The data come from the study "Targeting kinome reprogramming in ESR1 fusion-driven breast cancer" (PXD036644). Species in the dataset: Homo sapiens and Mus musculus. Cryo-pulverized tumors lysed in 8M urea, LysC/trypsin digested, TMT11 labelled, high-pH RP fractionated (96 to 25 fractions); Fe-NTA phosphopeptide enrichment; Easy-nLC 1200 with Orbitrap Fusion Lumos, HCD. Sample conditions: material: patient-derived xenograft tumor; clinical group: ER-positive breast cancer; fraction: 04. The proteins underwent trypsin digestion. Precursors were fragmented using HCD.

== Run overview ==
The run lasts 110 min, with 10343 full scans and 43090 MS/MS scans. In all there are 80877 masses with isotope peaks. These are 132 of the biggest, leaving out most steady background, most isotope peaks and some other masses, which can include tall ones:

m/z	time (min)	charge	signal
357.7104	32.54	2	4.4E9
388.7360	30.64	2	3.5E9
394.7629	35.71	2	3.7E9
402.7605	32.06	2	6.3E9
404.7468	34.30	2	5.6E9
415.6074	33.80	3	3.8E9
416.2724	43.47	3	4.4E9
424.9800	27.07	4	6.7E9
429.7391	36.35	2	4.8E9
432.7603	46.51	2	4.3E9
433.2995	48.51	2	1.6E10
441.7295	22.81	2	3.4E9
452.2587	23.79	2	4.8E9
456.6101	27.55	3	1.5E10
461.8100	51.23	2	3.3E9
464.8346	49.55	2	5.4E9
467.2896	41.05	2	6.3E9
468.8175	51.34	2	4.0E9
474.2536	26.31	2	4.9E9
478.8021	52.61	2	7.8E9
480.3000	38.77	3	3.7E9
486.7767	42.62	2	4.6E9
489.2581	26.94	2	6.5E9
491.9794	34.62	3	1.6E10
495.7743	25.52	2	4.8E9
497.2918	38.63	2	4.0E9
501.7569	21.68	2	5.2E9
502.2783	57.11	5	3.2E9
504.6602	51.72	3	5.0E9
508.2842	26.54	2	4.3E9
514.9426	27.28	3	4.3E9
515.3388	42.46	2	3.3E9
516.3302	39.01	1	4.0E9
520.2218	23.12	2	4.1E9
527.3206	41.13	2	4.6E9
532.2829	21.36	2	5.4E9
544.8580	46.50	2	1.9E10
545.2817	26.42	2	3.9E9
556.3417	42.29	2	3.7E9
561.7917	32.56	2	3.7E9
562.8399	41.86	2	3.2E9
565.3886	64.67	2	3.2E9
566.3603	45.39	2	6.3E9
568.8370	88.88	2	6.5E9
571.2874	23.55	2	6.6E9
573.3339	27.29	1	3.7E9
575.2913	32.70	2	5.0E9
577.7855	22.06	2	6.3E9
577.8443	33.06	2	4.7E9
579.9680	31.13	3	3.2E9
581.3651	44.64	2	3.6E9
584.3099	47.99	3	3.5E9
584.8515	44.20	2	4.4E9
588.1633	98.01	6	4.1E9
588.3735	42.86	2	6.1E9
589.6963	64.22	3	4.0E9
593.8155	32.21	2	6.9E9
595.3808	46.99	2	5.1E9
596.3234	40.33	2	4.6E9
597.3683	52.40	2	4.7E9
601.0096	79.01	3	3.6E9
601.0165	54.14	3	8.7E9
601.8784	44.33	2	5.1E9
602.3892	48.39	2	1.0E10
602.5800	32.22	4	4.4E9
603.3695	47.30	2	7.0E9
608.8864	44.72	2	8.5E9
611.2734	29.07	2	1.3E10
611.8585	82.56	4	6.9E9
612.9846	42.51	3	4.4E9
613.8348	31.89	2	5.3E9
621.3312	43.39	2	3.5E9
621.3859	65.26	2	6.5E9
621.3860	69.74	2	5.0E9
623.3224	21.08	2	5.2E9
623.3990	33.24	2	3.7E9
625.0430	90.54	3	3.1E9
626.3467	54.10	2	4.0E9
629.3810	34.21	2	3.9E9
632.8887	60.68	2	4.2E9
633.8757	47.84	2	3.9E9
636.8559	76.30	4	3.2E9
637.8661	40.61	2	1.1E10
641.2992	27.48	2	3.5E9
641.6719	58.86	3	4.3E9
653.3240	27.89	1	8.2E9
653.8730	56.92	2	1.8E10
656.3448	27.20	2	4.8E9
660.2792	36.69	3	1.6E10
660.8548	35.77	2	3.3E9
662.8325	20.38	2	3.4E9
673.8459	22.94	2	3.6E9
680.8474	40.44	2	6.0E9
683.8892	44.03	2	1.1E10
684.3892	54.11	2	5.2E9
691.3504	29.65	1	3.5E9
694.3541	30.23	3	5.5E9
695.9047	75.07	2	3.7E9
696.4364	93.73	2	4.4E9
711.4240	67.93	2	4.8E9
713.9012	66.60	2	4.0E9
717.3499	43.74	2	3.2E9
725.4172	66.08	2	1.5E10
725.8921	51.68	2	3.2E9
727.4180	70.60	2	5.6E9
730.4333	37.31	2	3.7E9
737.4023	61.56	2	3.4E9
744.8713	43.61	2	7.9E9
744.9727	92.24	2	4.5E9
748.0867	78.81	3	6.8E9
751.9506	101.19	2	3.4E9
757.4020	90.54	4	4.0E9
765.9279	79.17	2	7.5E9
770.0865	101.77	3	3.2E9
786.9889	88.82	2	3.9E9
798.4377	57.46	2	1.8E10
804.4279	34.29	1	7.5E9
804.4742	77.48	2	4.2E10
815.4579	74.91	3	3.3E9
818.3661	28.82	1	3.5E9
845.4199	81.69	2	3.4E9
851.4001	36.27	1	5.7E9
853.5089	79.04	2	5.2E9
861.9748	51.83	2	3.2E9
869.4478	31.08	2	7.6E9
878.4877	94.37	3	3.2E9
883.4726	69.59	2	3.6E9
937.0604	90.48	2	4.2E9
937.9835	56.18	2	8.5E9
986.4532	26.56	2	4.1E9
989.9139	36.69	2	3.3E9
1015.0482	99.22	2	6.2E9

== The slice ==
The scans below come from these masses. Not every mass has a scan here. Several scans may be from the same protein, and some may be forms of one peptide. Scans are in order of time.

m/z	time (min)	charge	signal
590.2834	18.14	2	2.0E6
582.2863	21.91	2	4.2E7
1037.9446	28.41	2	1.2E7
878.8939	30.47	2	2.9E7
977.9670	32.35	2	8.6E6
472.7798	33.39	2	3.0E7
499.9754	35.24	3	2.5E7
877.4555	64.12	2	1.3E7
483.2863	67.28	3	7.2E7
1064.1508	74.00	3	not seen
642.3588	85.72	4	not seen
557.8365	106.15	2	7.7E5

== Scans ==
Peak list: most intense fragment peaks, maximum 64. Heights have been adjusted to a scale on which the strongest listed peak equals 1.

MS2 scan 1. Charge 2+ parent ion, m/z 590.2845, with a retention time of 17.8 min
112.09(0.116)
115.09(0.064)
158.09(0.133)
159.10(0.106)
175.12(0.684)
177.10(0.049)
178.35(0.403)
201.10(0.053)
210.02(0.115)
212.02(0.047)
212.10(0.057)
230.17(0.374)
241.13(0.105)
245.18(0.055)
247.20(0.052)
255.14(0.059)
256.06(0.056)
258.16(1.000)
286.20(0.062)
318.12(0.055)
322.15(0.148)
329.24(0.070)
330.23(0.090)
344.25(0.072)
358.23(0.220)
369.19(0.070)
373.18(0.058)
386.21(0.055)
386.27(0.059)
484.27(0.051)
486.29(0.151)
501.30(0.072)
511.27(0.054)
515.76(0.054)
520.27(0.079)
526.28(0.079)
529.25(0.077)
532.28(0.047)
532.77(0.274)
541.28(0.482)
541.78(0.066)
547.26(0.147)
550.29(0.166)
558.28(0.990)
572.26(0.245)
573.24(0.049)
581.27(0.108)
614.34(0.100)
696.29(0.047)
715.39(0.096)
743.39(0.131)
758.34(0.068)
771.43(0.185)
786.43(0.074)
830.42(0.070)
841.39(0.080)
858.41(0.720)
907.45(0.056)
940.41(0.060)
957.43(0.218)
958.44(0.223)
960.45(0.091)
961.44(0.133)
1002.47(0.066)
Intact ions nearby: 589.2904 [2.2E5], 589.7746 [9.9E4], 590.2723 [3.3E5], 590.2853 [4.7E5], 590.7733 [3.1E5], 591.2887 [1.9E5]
Proposed peptide: [+229.1629]-QQQEDM[+15.9949]R (99%)
Peak identities:
112.09(0.116) <imm(R-NH3)>
115.09(0.064) <unassigned>
158.09(0.133) <y1-NH3>
159.10(0.106) <unassigned>
175.12(0.684) <y1>
177.10(0.049) <unassigned>
178.35(0.403) <unassigned>
201.10(0.053) <unassigned>
210.02(0.115) <unassigned>
212.02(0.047) <unassigned>
212.10(0.057) <unassigned>
230.17(0.374) <tag ion>
241.13(0.105) <unassigned>
245.18(0.055) <unassigned>
247.20(0.052) <unassigned>
255.14(0.059) <unassigned>
256.06(0.056) <unassigned>
258.16(1.000) <y2-CH4SO>
286.20(0.062) <unassigned>
318.12(0.055) <unassigned>
322.15(0.148) <y2>
329.24(0.070) <unassigned>
330.23(0.090) <a1>
344.25(0.072) <unassigned>
358.23(0.220) <b1>
369.19(0.070) <unassigned>
373.18(0.058) <y3-CH4SO>
386.21(0.055) <unassigned>
386.27(0.059) <unassigned>
484.27(0.051) <unassigned>
486.29(0.151) <b2>
501.30(0.072) <unassigned>
511.27(0.054) <unassigned>
515.76(0.054) <unassigned>
520.27(0.079) <unassigned>
526.28(0.079) <unassigned>
529.25(0.077) <unassigned>
532.28(0.047) <unassigned>
532.77(0.274) <unassigned>
541.28(0.482) <unassigned>
541.78(0.066) <unassigned>
547.26(0.147) <unassigned>
550.29(0.166) <unassigned>
558.28(0.990) <p-CH4SO^2>
572.26(0.245) <unassigned>
573.24(0.049) <unassigned>
581.27(0.108) <unassigned>
614.34(0.100) <b3>
696.29(0.047) <unassigned>
715.39(0.096) <a4>
743.39(0.131) <b4>
758.34(0.068) <y6-CH4SO>
771.43(0.185) <unassigned>
786.43(0.074) <unassigned>
830.42(0.070) <a5>
841.39(0.080) <b5-NH3>
858.41(0.720) <b5>
907.45(0.056) <unassigned>
940.41(0.060) <unassigned>
957.43(0.218) <unassigned>
958.44(0.223) <unassigned>
960.45(0.091) <unassigned>
961.44(0.133) <unassigned>
1002.47(0.066) <unassigned>

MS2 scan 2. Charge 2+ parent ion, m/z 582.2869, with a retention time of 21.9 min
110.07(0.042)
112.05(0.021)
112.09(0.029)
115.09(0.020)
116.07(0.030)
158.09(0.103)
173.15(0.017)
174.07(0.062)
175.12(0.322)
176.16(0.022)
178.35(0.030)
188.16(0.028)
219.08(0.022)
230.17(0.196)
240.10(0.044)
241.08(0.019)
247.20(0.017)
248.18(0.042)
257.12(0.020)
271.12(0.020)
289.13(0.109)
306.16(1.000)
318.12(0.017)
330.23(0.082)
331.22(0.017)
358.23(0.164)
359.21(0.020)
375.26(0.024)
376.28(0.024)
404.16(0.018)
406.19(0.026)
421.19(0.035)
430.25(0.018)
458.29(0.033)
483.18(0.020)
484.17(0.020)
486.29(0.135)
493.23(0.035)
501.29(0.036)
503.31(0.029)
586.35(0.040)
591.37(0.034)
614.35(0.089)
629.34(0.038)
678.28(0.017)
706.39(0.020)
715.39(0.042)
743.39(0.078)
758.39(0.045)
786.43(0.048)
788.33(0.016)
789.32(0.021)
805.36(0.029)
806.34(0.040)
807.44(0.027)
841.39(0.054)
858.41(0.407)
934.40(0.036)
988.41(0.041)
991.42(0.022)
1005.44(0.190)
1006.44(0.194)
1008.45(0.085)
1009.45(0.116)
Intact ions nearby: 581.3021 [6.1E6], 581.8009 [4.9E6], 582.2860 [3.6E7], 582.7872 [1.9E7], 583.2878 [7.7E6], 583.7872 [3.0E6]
Relative to scan 1, this peptide measures about 16.00 Da lighter. The peaks in common include that scan's b1, b2, b3, b4, b5 and y1. Shifted by that mass: that scan's y2 to 306.16.
Proposed peptide: [+229.1629]-QQQEDMR (99%)
Peak identities:
110.07(0.042) <unassigned>
112.05(0.021) <unassigned>
112.09(0.029) <imm(R-NH3)>
115.09(0.020) <unassigned>
116.07(0.030) <unassigned>
158.09(0.103) <y1-NH3>
173.15(0.017) <unassigned>
174.07(0.062) <unassigned>
175.12(0.322) <y1>
176.16(0.022) <unassigned>
178.35(0.030) <unassigned>
188.16(0.028) <unassigned>
219.08(0.022) <unassigned>
230.17(0.196) <tag ion>
240.10(0.044) <unassigned>
241.08(0.019) <unassigned>
247.20(0.017) <unassigned>
248.18(0.042) <unassigned>
257.12(0.020) <internal QQ>
271.12(0.020) <unassigned>
289.13(0.109) <y2-NH3>
306.16(1.000) <y2>
318.12(0.017) <unassigned>
330.23(0.082) <a1>
331.22(0.017) <unassigned>
358.23(0.164) <b1>
359.21(0.020) <unassigned>
375.26(0.024) <unassigned>
376.28(0.024) <unassigned>
404.16(0.018) <y3-NH3>
406.19(0.026) <unassigned>
421.19(0.035) <y3>
430.25(0.018) <unassigned>
458.29(0.033) <a2>
483.18(0.020) <unassigned>
484.17(0.020) <unassigned>
486.29(0.135) <b2>
493.23(0.035) <unassigned>
501.29(0.036) <unassigned>
503.31(0.029) <unassigned>
586.35(0.040) <a3>
591.37(0.034) <unassigned>
614.35(0.089) <b3>
629.34(0.038) <unassigned>
678.28(0.017) <y5>
706.39(0.020) <unassigned>
715.39(0.042) <a4>
743.39(0.078) <b4>
758.39(0.045) <unassigned>
786.43(0.048) <unassigned>
788.33(0.016) <y6-H2O>
789.32(0.021) <y6-NH3>
805.36(0.029) <unassigned>
806.34(0.040) <y6>
807.44(0.027) <unassigned>
841.39(0.054) <b5-NH3>
858.41(0.407) <b5>
934.40(0.036) <unassigned>
988.41(0.041) <unassigned>
991.42(0.022) <unassigned>
1005.44(0.190) <unassigned>
1006.44(0.194) <unassigned>
1008.45(0.085) <unassigned>
1009.45(0.116) <unassigned>

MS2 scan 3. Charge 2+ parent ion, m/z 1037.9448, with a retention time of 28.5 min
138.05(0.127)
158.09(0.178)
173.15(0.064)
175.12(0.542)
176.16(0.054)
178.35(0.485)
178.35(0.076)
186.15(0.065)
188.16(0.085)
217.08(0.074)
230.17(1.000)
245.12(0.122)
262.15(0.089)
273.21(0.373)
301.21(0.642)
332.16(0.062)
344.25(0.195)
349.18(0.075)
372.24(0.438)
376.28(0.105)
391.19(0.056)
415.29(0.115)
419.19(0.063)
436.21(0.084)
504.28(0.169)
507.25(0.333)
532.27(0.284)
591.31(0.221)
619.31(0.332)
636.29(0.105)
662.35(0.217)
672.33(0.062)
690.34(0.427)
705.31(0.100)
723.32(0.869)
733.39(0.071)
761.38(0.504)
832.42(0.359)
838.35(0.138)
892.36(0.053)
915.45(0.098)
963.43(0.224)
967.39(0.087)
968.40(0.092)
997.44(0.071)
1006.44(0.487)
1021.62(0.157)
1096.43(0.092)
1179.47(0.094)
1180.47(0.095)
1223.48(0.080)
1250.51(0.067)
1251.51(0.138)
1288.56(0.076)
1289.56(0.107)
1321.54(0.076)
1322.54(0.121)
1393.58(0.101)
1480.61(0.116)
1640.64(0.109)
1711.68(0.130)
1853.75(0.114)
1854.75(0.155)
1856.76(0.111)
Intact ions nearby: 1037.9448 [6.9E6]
Proposed peptide: [+229.1629]-AAC[+57.0215]SAAAM[+15.9949]EEDSEASSSR (99%)
Peak identities:
138.05(0.127) <unassigned>
158.09(0.178) <y1-NH3>
173.15(0.064) <unassigned>
175.12(0.542) <y1>
176.16(0.054) <unassigned>
178.35(0.485) <unassigned>
178.35(0.076) <unassigned>
186.15(0.065) <unassigned>
188.16(0.085) <unassigned>
217.08(0.074) <internal SE>
230.17(1.000) <tag ion>
245.12(0.122) <y2-NH3>
262.15(0.089) <y2>
273.21(0.373) <a1>
301.21(0.642) <b1>
332.16(0.062) <y3-NH3>
344.25(0.195) <a2>
349.18(0.075) <y3>
372.24(0.438) <b2>
376.28(0.105) <unassigned>
391.19(0.056) <unassigned>
415.29(0.115) <unassigned>
419.19(0.063) <y4-NH3>
436.21(0.084) <y4>
504.28(0.169) <a3>
507.25(0.333) <y5>
532.27(0.284) <b3>
591.31(0.221) <a4>
619.31(0.332) <b4>
636.29(0.105) <y6>
662.35(0.217) <a5>
672.33(0.062) <b5-H2O>
690.34(0.427) <b5>
705.31(0.100) <y7-H2O>
723.32(0.869) <y7>
733.39(0.071) <a6>
761.38(0.504) <b6>
832.42(0.359) <b7>
838.35(0.138) <y8>
892.36(0.053) <unassigned>
915.45(0.098) <b8-CH4SO>
963.43(0.224) <unassigned>
967.39(0.087) <y9>
968.40(0.092) <y9+i>
997.44(0.071) <unassigned>
1006.44(0.487) <unassigned>
1021.62(0.157) <unassigned>
1096.43(0.092) <y10>
1179.47(0.094) <y11-CH4SO>
1180.47(0.095) <y11-CH4SO+i>
1223.48(0.080) <unassigned>
1250.51(0.067) <y12-CH4SO>
1251.51(0.138) <unassigned>
1288.56(0.076) <b11-CH4SO>
1289.56(0.107) <b11-CH4SO+i>
1321.54(0.076) <y13-CH4SO>
1322.54(0.121) <y13-CH4SO+i>
1393.58(0.101) <unassigned>
1480.61(0.116) <unassigned>
1640.64(0.109) <unassigned>
1711.68(0.130) <unassigned>
1853.75(0.114) <unassigned>
1854.75(0.155) <unassigned>
1856.76(0.111) <unassigned>

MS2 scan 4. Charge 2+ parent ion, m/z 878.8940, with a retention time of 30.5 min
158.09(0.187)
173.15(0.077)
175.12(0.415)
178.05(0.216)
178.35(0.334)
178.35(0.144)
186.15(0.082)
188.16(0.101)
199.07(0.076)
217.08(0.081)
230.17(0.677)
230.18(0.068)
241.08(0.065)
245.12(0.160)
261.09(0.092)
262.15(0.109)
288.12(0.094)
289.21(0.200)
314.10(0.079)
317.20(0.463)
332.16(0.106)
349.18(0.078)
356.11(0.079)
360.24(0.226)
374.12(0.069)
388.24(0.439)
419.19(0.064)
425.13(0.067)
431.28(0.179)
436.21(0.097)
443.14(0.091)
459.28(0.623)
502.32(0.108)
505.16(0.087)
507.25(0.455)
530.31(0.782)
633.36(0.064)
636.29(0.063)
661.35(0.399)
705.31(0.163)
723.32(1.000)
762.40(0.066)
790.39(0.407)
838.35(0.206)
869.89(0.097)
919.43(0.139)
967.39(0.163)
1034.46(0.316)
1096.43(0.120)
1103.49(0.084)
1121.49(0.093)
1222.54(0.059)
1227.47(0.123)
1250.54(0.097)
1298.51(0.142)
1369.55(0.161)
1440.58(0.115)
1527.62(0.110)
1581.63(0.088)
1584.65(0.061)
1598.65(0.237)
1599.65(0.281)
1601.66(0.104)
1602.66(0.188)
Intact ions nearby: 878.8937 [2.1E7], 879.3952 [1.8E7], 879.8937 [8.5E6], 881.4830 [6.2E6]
Against scan 3, the neutral mass is about 318.10 Da lighter. The peaks in common include that scan's y3, y4, y5, y6, y7, y8, y9 and y10.
Proposed peptide: [+229.1629]-SAAAMEEDSEASSSR (99%)
Peak identities:
158.09(0.187) <y1-NH3>
173.15(0.077) <unassigned>
175.12(0.415) <y1>
178.05(0.216) <unassigned>
178.35(0.334) <unassigned>
178.35(0.144) <unassigned>
186.15(0.082) <unassigned>
188.16(0.101) <unassigned>
199.07(0.076) <internal SE-H2O>
217.08(0.081) <internal SE>
230.17(0.677) <tag ion>
230.18(0.068) <unassigned>
241.08(0.065) <unassigned>
245.12(0.160) <y2-NH3>
261.09(0.092) <internal ME>
262.15(0.109) <y2>
288.12(0.094) <internal SEA>
289.21(0.200) <a1>
314.10(0.079) <unassigned>
317.20(0.463) <b1>
332.16(0.106) <y3-NH3>
349.18(0.078) <y3>
356.11(0.079) <internal EED-H2O>
360.24(0.226) <a2>
374.12(0.069) <internal EED>
388.24(0.439) <b2>
419.19(0.064) <y4-NH3>
425.13(0.067) <unassigned>
431.28(0.179) <a3>
436.21(0.097) <y4>
443.14(0.091) <unassigned>
459.28(0.623) <b3>
502.32(0.108) <a4>
505.16(0.087) <internal MEED>
507.25(0.455) <y5>
530.31(0.782) <b4>
633.36(0.064) <a5>
636.29(0.063) <y6>
661.35(0.399) <b5>
705.31(0.163) <y7-H2O>
723.32(1.000) <y7>
762.40(0.066) <a6>
790.39(0.407) <b6>
838.35(0.206) <y8>
869.89(0.097) <p-H2O^2>
919.43(0.139) <b7>
967.39(0.163) <y9>
1034.46(0.316) <b8>
1096.43(0.120) <y10>
1103.49(0.084) <b9-H2O>
1121.49(0.093) <b9>
1222.54(0.059) <a10>
1227.47(0.123) <y11>
1250.54(0.097) <b10>
1298.51(0.142) <y12>
1369.55(0.161) <y13>
1440.58(0.115) <y14>
1527.62(0.110) <unassigned>
1581.63(0.088) <unassigned>
1584.65(0.061) <unassigned>
1598.65(0.237) <unassigned>
1599.65(0.281) <unassigned>
1601.66(0.104) <unassigned>
1602.66(0.188) <unassigned>

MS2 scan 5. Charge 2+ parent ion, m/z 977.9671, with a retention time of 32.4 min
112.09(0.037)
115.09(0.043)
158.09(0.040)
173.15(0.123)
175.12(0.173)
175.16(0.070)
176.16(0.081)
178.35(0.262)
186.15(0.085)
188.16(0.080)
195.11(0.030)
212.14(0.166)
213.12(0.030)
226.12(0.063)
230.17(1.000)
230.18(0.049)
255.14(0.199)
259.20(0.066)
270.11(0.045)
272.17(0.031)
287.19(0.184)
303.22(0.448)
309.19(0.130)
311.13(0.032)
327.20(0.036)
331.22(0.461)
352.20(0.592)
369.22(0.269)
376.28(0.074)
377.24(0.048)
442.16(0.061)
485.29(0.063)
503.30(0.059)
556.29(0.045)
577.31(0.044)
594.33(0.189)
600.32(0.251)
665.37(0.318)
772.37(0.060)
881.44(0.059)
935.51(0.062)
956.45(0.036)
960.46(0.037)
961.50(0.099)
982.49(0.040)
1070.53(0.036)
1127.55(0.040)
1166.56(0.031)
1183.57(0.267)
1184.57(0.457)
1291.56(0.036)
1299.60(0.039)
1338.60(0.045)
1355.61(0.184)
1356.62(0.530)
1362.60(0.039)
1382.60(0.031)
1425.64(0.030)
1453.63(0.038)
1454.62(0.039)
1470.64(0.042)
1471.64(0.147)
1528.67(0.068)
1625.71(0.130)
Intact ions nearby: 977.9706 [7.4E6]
Proposed peptide: [+229.1629]-TPGN[+0.9840]GDGGSTSEAPQPPR (99%)
Peak identities:
112.09(0.037) <imm(R-NH3)>
115.09(0.043) <unassigned>
158.09(0.040) <y1-NH3>
173.15(0.123) <unassigned>
175.12(0.173) <y1>
175.16(0.070) <unassigned>
176.16(0.081) <unassigned>
178.35(0.262) <unassigned>
186.15(0.085) <unassigned>
188.16(0.080) <unassigned>
195.11(0.030) <internal PP>
212.14(0.166) <unassigned>
213.12(0.030) <unassigned>
226.12(0.063) <internal PQ>
230.17(1.000) <tag ion>
230.18(0.049) <unassigned>
255.14(0.199) <y2-NH3>
259.20(0.066) <unassigned>
270.11(0.045) <internal PGN[+0.9840]>
272.17(0.031) <y2>
287.19(0.184) <unassigned>
303.22(0.448) <a1>
309.19(0.130) <unassigned>
311.13(0.032) <unassigned>
327.20(0.036) <unassigned>
331.22(0.461) <b1>
352.20(0.592) <y3-NH3>
369.22(0.269) <y3>
376.28(0.074) <unassigned>
377.24(0.048) <unassigned>
442.16(0.061) <internal PGN[+0.9840]GD>
485.29(0.063) <b3>
503.30(0.059) <unassigned>
556.29(0.045) <unassigned>
577.31(0.044) <y5-NH3>
594.33(0.189) <y5>
600.32(0.251) <b4>
665.37(0.318) <y6>
772.37(0.060) <b6>
881.44(0.059) <y8>
935.51(0.062) <unassigned>
956.45(0.036) <unassigned>
960.46(0.037) <unassigned>
961.50(0.099) <unassigned>
982.49(0.040) <y9>
1070.53(0.036) <unassigned>
1127.55(0.040) <unassigned>
1166.56(0.031) <unassigned>
1183.57(0.267) <y12>
1184.57(0.457) <unassigned>
1291.56(0.036) <unassigned>
1299.60(0.039) <unassigned>
1338.60(0.045) <unassigned>
1355.61(0.184) <y14>
1356.62(0.530) <unassigned>
1362.60(0.039) <unassigned>
1382.60(0.031) <unassigned>
1425.64(0.030) <unassigned>
1453.63(0.038) <unassigned>
1454.62(0.039) <unassigned>
1470.64(0.042) <y15>
1471.64(0.147) <unassigned>
1528.67(0.068) <unassigned>
1625.71(0.130) <unassigned>

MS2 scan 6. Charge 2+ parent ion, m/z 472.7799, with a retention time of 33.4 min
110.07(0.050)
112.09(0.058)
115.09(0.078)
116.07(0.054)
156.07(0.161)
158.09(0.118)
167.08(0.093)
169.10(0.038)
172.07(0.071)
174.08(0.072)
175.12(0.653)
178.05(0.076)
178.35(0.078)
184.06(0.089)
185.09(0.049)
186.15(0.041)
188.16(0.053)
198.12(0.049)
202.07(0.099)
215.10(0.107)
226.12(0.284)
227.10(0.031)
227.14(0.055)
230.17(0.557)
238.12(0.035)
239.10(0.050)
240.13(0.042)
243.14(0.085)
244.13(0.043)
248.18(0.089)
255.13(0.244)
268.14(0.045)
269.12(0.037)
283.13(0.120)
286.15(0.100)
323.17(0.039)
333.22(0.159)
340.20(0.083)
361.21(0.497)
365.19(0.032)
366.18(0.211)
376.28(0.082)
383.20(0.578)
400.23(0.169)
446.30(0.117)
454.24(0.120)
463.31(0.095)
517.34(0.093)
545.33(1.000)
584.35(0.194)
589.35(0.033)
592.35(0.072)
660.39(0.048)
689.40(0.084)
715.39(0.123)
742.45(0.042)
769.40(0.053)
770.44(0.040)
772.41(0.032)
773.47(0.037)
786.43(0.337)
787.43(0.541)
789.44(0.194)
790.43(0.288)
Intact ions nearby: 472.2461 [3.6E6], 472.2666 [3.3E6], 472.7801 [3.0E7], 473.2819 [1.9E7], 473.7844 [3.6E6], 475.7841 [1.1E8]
Proposed peptide: no confident match

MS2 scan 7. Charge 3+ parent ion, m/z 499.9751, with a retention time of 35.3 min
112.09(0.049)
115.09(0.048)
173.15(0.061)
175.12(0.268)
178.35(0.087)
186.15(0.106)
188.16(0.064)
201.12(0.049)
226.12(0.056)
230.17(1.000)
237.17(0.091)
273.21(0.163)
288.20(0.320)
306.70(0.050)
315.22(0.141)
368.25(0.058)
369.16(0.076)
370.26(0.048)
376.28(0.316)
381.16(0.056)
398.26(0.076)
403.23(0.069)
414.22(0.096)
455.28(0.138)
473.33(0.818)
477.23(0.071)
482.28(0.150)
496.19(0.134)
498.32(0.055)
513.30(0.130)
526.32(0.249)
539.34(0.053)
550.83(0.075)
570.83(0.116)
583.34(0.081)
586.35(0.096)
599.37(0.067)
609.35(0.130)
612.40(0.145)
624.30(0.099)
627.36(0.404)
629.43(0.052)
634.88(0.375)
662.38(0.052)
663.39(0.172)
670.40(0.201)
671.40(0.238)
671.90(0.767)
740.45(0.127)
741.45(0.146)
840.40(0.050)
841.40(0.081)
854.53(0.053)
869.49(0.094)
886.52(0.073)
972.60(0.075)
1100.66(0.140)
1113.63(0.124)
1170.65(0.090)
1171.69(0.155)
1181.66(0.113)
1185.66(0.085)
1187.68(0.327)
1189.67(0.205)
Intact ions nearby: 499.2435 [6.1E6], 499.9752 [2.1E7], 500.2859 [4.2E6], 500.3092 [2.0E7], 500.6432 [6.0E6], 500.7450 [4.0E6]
Proposed peptide: [+229.1629]-PAGATLERPK[+229.1629] (99%)
Peak identities:
112.09(0.049) <imm(R-NH3)>
115.09(0.048) <unassigned>
173.15(0.061) <unassigned>
175.12(0.268) <unassigned>
178.35(0.087) <unassigned>
186.15(0.106) <unassigned>
188.16(0.064) <unassigned>
201.12(0.049) <unassigned>
226.12(0.056) <unassigned>
230.17(1.000) <tag ion>
237.17(0.091) <y2^2>
273.21(0.163) <unassigned>
288.20(0.320) <unassigned>
306.70(0.050) <y3-NH3^2>
315.22(0.141) <y3^2>
368.25(0.058) <unassigned>
369.16(0.076) <unassigned>
370.26(0.048) <a2>
376.28(0.316) <y1>
381.16(0.056) <unassigned>
398.26(0.076) <b2>
403.23(0.069) <unassigned>
414.22(0.096) <unassigned>
455.28(0.138) <b3>
473.33(0.818) <y2>
477.23(0.071) <unassigned>
482.28(0.150) <unassigned>
496.19(0.134) <unassigned>
498.32(0.055) <a4>
513.30(0.130) <b8^2>
526.32(0.249) <b4>
539.34(0.053) <unassigned>
550.83(0.075) <y8^2>
570.83(0.116) <unassigned>
583.34(0.081) <unassigned>
586.35(0.096) <y9^2>
599.37(0.067) <a5>
609.35(0.130) <b5-H2O>
612.40(0.145) <y3-NH3>
624.30(0.099) <unassigned>
627.36(0.404) <b5>
629.43(0.052) <y3>
634.88(0.375) <unassigned>
662.38(0.052) <unassigned>
663.39(0.172) <unassigned>
670.40(0.201) <unassigned>
671.40(0.238) <unassigned>
671.90(0.767) <unassigned>
740.45(0.127) <b6>
741.45(0.146) <y4-NH3>
840.40(0.050) <unassigned>
841.40(0.081) <unassigned>
854.53(0.053) <y5-NH3>
869.49(0.094) <b7>
886.52(0.073) <unassigned>
972.60(0.075) <y6>
1100.66(0.140) <y8>
1113.63(0.124) <unassigned>
1170.65(0.090) <unassigned>
1171.69(0.155) <y9>
1181.66(0.113) <unassigned>
1185.66(0.085) <unassigned>
1187.68(0.327) <unassigned>
1189.67(0.205) <unassigned>

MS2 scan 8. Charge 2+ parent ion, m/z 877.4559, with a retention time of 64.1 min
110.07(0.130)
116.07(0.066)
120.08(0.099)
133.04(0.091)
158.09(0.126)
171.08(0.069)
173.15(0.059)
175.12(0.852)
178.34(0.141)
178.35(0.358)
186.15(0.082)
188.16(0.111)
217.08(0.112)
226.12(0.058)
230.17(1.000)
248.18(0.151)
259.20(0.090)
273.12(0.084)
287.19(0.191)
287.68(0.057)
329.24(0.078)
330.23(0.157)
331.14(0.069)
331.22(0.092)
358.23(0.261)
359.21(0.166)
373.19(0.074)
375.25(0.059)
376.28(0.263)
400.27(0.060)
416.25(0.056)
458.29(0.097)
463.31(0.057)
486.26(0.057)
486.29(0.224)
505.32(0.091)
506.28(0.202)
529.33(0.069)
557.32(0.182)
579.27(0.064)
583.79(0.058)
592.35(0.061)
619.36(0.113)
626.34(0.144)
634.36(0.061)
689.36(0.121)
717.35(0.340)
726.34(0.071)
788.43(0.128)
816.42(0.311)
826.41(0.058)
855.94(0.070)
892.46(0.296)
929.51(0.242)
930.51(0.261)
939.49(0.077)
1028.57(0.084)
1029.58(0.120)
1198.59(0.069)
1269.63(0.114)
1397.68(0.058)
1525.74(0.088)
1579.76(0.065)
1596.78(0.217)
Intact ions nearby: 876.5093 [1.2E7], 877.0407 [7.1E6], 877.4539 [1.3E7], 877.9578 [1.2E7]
Proposed peptide: [+229.1629]-GAQAC[+57.0215]VLVFSTTDR (99%)
Peak identities:
110.07(0.130) <unassigned>
116.07(0.066) <unassigned>
120.08(0.099) <imm(F)>
133.04(0.091) <imm(C(cam))>
158.09(0.126) <y1-NH3>
171.08(0.069) <unassigned>
173.15(0.059) <unassigned>
175.12(0.852) <y1>
178.34(0.141) <unassigned>
178.35(0.358) <unassigned>
186.15(0.082) <unassigned>
188.16(0.111) <unassigned>
217.08(0.112) <unassigned>
226.12(0.058) <unassigned>
230.17(1.000) <tag ion>
248.18(0.151) <unassigned>
259.20(0.090) <a1>
273.12(0.084) <y2-NH3>
287.19(0.191) <b1>
287.68(0.057) <unassigned>
329.24(0.078) <unassigned>
330.23(0.157) <a2>
331.14(0.069) <internal AC[+57.0215]V>
331.22(0.092) <unassigned>
358.23(0.261) <b2>
359.21(0.166) <unassigned>
373.19(0.074) <internal C[+57.0215]VL>
375.25(0.059) <unassigned>
376.28(0.263) <unassigned>
400.27(0.060) <unassigned>
416.25(0.056) <unassigned>
458.29(0.097) <a3>
463.31(0.057) <unassigned>
486.26(0.057) <unassigned>
486.29(0.224) <b3>
505.32(0.091) <unassigned>
506.28(0.202) <unassigned>
529.33(0.069) <a4>
557.32(0.182) <b4>
579.27(0.064) <y5>
583.79(0.058) <unassigned>
592.35(0.061) <unassigned>
619.36(0.113) <unassigned>
626.34(0.144) <unassigned>
634.36(0.061) <unassigned>
689.36(0.121) <a5>
717.35(0.340) <b5>
726.34(0.071) <y6>
788.43(0.128) <a6>
816.42(0.311) <b6>
826.41(0.058) <unassigned>
855.94(0.070) <unassigned>
892.46(0.296) <unassigned>
929.51(0.242) <b7>
930.51(0.261) <b7+i>
939.49(0.077) <unassigned>
1028.57(0.084) <b8>
1029.58(0.120) <unassigned>
1198.59(0.069) <unassigned>
1269.63(0.114) <unassigned>
1397.68(0.058) <unassigned>
1525.74(0.088) <unassigned>
1579.76(0.065) <unassigned>
1596.78(0.217) <unassigned>

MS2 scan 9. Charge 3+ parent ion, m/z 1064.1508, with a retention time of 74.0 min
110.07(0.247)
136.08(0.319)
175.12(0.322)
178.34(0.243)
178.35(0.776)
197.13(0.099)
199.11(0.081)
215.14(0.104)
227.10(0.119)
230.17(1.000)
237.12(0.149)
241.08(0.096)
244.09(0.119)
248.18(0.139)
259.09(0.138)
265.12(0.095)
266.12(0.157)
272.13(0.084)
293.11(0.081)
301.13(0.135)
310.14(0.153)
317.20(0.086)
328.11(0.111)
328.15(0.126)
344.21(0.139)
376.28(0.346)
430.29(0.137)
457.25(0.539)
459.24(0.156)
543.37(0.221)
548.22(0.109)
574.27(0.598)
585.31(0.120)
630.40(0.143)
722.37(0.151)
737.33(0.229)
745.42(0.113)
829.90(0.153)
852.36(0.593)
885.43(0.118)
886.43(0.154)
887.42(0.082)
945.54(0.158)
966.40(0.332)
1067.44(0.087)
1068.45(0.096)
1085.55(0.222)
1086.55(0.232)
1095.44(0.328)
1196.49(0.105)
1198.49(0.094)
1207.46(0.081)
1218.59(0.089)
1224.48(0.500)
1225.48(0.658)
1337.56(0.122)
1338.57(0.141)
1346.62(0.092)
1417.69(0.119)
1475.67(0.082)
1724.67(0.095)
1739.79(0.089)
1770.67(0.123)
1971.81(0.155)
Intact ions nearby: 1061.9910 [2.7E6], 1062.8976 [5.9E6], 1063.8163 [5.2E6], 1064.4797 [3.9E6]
Proposed peptide: [+229.1629]-NDDYDNEEILTYEEMSLYHQPANR picked at isotope +2 (99%)
Peak identities:
110.07(0.247) <imm(H)>
136.08(0.319) <imm(Y)>
175.12(0.322) <y1>
178.34(0.243) <unassigned>
178.35(0.776) <unassigned>
197.13(0.099) <unassigned>
199.11(0.081) <unassigned>
215.14(0.104) <unassigned>
227.10(0.119) <unassigned>
230.17(1.000) <tag ion>
237.12(0.149) <unassigned>
241.08(0.096) <unassigned>
244.09(0.119) <unassigned>
248.18(0.139) <unassigned>
259.09(0.138) <unassigned>
265.12(0.095) <unassigned>
266.12(0.157) <unassigned>
272.13(0.084) <y2-NH3>
293.11(0.081) <unassigned>
301.13(0.135) <unassigned>
310.14(0.153) <unassigned>
317.20(0.086) <unassigned>
328.11(0.111) <unassigned>
328.15(0.126) <unassigned>
344.21(0.139) <b1>
376.28(0.346) <unassigned>
430.29(0.137) <unassigned>
457.25(0.539) <y4>
459.24(0.156) <b2>
543.37(0.221) <unassigned>
548.22(0.109) <unassigned>
574.27(0.598) <b3>
585.31(0.120) <y5>
630.40(0.143) <unassigned>
722.37(0.151) <y6>
737.33(0.229) <b4>
745.42(0.113) <unassigned>
829.90(0.153) <unassigned>
852.36(0.593) <b5>
885.43(0.118) <y7>
886.43(0.154) <y7+i>
887.42(0.082) <unassigned>
945.54(0.158) <unassigned>
966.40(0.332) <b6>
1067.44(0.087) <a7>
1068.45(0.096) <a7+i>
1085.55(0.222) <y9>
1086.55(0.232) <y9+i>
1095.44(0.328) <b7>
1196.49(0.105) <a8>
1198.49(0.094) <unassigned>
1207.46(0.081) <b8-NH3>
1218.59(0.089) <unassigned>
1224.48(0.500) <b8>
1225.48(0.658) <b8+i>
1337.56(0.122) <b9>
1338.57(0.141) <b9+i>
1346.62(0.092) <unassigned>
1417.69(0.119) <unassigned>
1475.67(0.082) <unassigned>
1724.67(0.095) <unassigned>
1739.79(0.089) <unassigned>
1770.67(0.123) <unassigned>
1971.81(0.155) <unassigned>

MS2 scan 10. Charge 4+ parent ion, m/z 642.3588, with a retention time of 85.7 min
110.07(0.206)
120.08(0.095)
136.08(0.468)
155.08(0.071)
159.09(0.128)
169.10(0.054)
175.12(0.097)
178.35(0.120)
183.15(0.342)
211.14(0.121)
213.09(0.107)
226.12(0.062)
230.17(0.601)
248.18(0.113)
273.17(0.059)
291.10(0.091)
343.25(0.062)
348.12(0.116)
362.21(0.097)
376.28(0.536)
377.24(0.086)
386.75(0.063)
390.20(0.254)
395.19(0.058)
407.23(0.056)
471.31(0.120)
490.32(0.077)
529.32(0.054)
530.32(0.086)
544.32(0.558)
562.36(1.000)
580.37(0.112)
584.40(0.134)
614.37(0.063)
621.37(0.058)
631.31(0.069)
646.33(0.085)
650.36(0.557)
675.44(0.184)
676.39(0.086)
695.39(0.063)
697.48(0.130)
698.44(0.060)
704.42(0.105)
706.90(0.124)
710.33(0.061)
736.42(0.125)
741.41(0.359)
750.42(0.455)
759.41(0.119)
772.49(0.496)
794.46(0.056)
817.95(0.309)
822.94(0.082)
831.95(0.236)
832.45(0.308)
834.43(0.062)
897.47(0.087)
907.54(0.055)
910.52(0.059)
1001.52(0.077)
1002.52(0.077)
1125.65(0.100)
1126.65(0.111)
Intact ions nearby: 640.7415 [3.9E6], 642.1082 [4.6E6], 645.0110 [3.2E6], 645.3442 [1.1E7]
Proposed peptide: [+229.1629]-C[+57.0215]PSGVK[+229.1629]PDLSYMPIWK[+229.1629] picked at isotope +1 (99%)
Peak identities:
110.07(0.206) <unassigned>
120.08(0.095) <unassigned>
136.08(0.468) <imm(Y)>
155.08(0.071) <unassigned>
159.09(0.128) <imm(W)>
169.10(0.054) <unassigned>
175.12(0.097) <unassigned>
178.35(0.120) <unassigned>
183.15(0.342) <internal PI-CO>
211.14(0.121) <internal PI>
213.09(0.107) <internal PD>
226.12(0.062) <unassigned>
230.17(0.601) <tag ion>
248.18(0.113) <unassigned>
273.17(0.059) <y2-NH3^2>
291.10(0.091) <unassigned>
343.25(0.062) <unassigned>
348.12(0.116) <unassigned>
362.21(0.097) <a1>
376.28(0.536) <y1>
377.24(0.086) <unassigned>
386.75(0.063) <y4^2>
390.20(0.254) <b1>
395.19(0.058) <unassigned>
407.23(0.056) <unassigned>
471.31(0.120) <unassigned>
490.32(0.077) <unassigned>
529.32(0.054) <unassigned>
530.32(0.086) <unassigned>
544.32(0.558) <b6^2>
562.36(1.000) <y2>
580.37(0.112) <unassigned>
584.40(0.134) <unassigned>
614.37(0.063) <unassigned>
621.37(0.058) <unassigned>
631.31(0.069) <b4>
646.33(0.085) <unassigned>
650.36(0.557) <b8^2>
675.44(0.184) <y3>
676.39(0.086) <unassigned>
695.39(0.063) <unassigned>
697.48(0.130) <unassigned>
698.44(0.060) <internal PSGVK[+229.1629]>
704.42(0.105) <unassigned>
706.90(0.124) <b9^2>
710.33(0.061) <unassigned>
736.42(0.125) <unassigned>
741.41(0.359) <b10-H2O^2>
750.42(0.455) <b10^2>
759.41(0.119) <unassigned>
772.49(0.496) <y4>
794.46(0.056) <unassigned>
817.95(0.309) <unassigned>
822.94(0.082) <b11-H2O^2>
831.95(0.236) <b11^2>
832.45(0.308) <b11^2+i>
834.43(0.062) <unassigned>
897.47(0.087) <b12^2>
907.54(0.055) <unassigned>
910.52(0.059) <unassigned>
1001.52(0.077) <unassigned>
1002.52(0.077) <unassigned>
1125.65(0.100) <unassigned>
1126.65(0.111) <unassigned>

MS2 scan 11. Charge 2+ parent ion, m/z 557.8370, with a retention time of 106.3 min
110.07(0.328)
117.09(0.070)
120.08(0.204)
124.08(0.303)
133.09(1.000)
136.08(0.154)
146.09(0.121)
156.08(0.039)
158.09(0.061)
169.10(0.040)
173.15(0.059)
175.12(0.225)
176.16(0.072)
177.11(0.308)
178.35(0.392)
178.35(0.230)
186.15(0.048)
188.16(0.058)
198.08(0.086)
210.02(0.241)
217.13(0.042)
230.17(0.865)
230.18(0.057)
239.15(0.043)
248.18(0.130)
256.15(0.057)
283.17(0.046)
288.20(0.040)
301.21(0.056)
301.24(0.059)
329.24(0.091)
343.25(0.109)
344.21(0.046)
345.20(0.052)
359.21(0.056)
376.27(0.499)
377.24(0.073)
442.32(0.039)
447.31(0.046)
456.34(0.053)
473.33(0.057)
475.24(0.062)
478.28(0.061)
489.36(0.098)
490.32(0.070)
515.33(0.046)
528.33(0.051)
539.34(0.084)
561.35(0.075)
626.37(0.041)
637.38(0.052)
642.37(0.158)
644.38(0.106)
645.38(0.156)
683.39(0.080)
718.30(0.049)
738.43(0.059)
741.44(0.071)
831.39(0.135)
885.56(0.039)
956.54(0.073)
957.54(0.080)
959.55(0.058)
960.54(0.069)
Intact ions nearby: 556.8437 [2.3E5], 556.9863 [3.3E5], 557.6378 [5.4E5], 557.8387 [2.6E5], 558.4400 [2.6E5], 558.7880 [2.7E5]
Proposed peptide: unassigned

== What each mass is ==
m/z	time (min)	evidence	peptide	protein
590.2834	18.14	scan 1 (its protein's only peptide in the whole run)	[+229.1629]-QQQEDM[+15.9949]R	PALS1 (rests on one peptide)
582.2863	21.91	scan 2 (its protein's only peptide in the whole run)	[+229.1629]-QQQEDMR	PALS1 (rests on one peptide)
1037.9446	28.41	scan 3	[+229.1629]-AAC[+57.0215]SAAAM[+15.9949]EEDSEASSSR	UBE3A
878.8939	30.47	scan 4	[+229.1629]-SAAAMEEDSEASSSR	UBE3A
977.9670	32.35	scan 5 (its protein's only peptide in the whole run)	[+229.1629]-TPGN[+0.9840]GDGGSTSEAPQPPR	MORF4L2 (rests on one peptide)
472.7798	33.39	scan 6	not assigned	-
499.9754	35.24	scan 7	[+229.1629]-PAGATLERPK[+229.1629]	ERBB2
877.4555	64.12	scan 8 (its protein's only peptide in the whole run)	[+229.1629]-GAQAC[+57.0215]VLVFSTTDR	RAB23 (rests on one peptide)
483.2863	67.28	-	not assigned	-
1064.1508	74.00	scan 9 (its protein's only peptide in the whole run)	[+229.1629]-NDDYDNEEILTYEEMSLYHQPANR picked at isotope +2	PALS1 (rests on one peptide)
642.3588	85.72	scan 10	[+229.1629]-C[+57.0215]PSGVK[+229.1629]PDLSYMPIWK[+229.1629] picked at isotope +1	ERBB2
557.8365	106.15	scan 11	not assigned	-

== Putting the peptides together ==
- Scans 1, 2 and 9: 2 peptides of Protein PALS1 (PALS1, Q8N3R9, Homo sapiens). These scans cover residues 61-67 and 455-478 of its 675 residues.
- Scans 3 and 4: 2 peptides of Ubiquitin-protein ligase E3A (UBE3A, Q05086, Homo sapiens). These scans cover residues 196-213 of its 875 residues.
- Scans 7 and 10: 2 peptides of Receptor tyrosine-protein kinase erbB-2 (ERBB2, P04626, Homo sapiens). These scans cover residues 600-615 and 1162-1171 of its 1255 residues.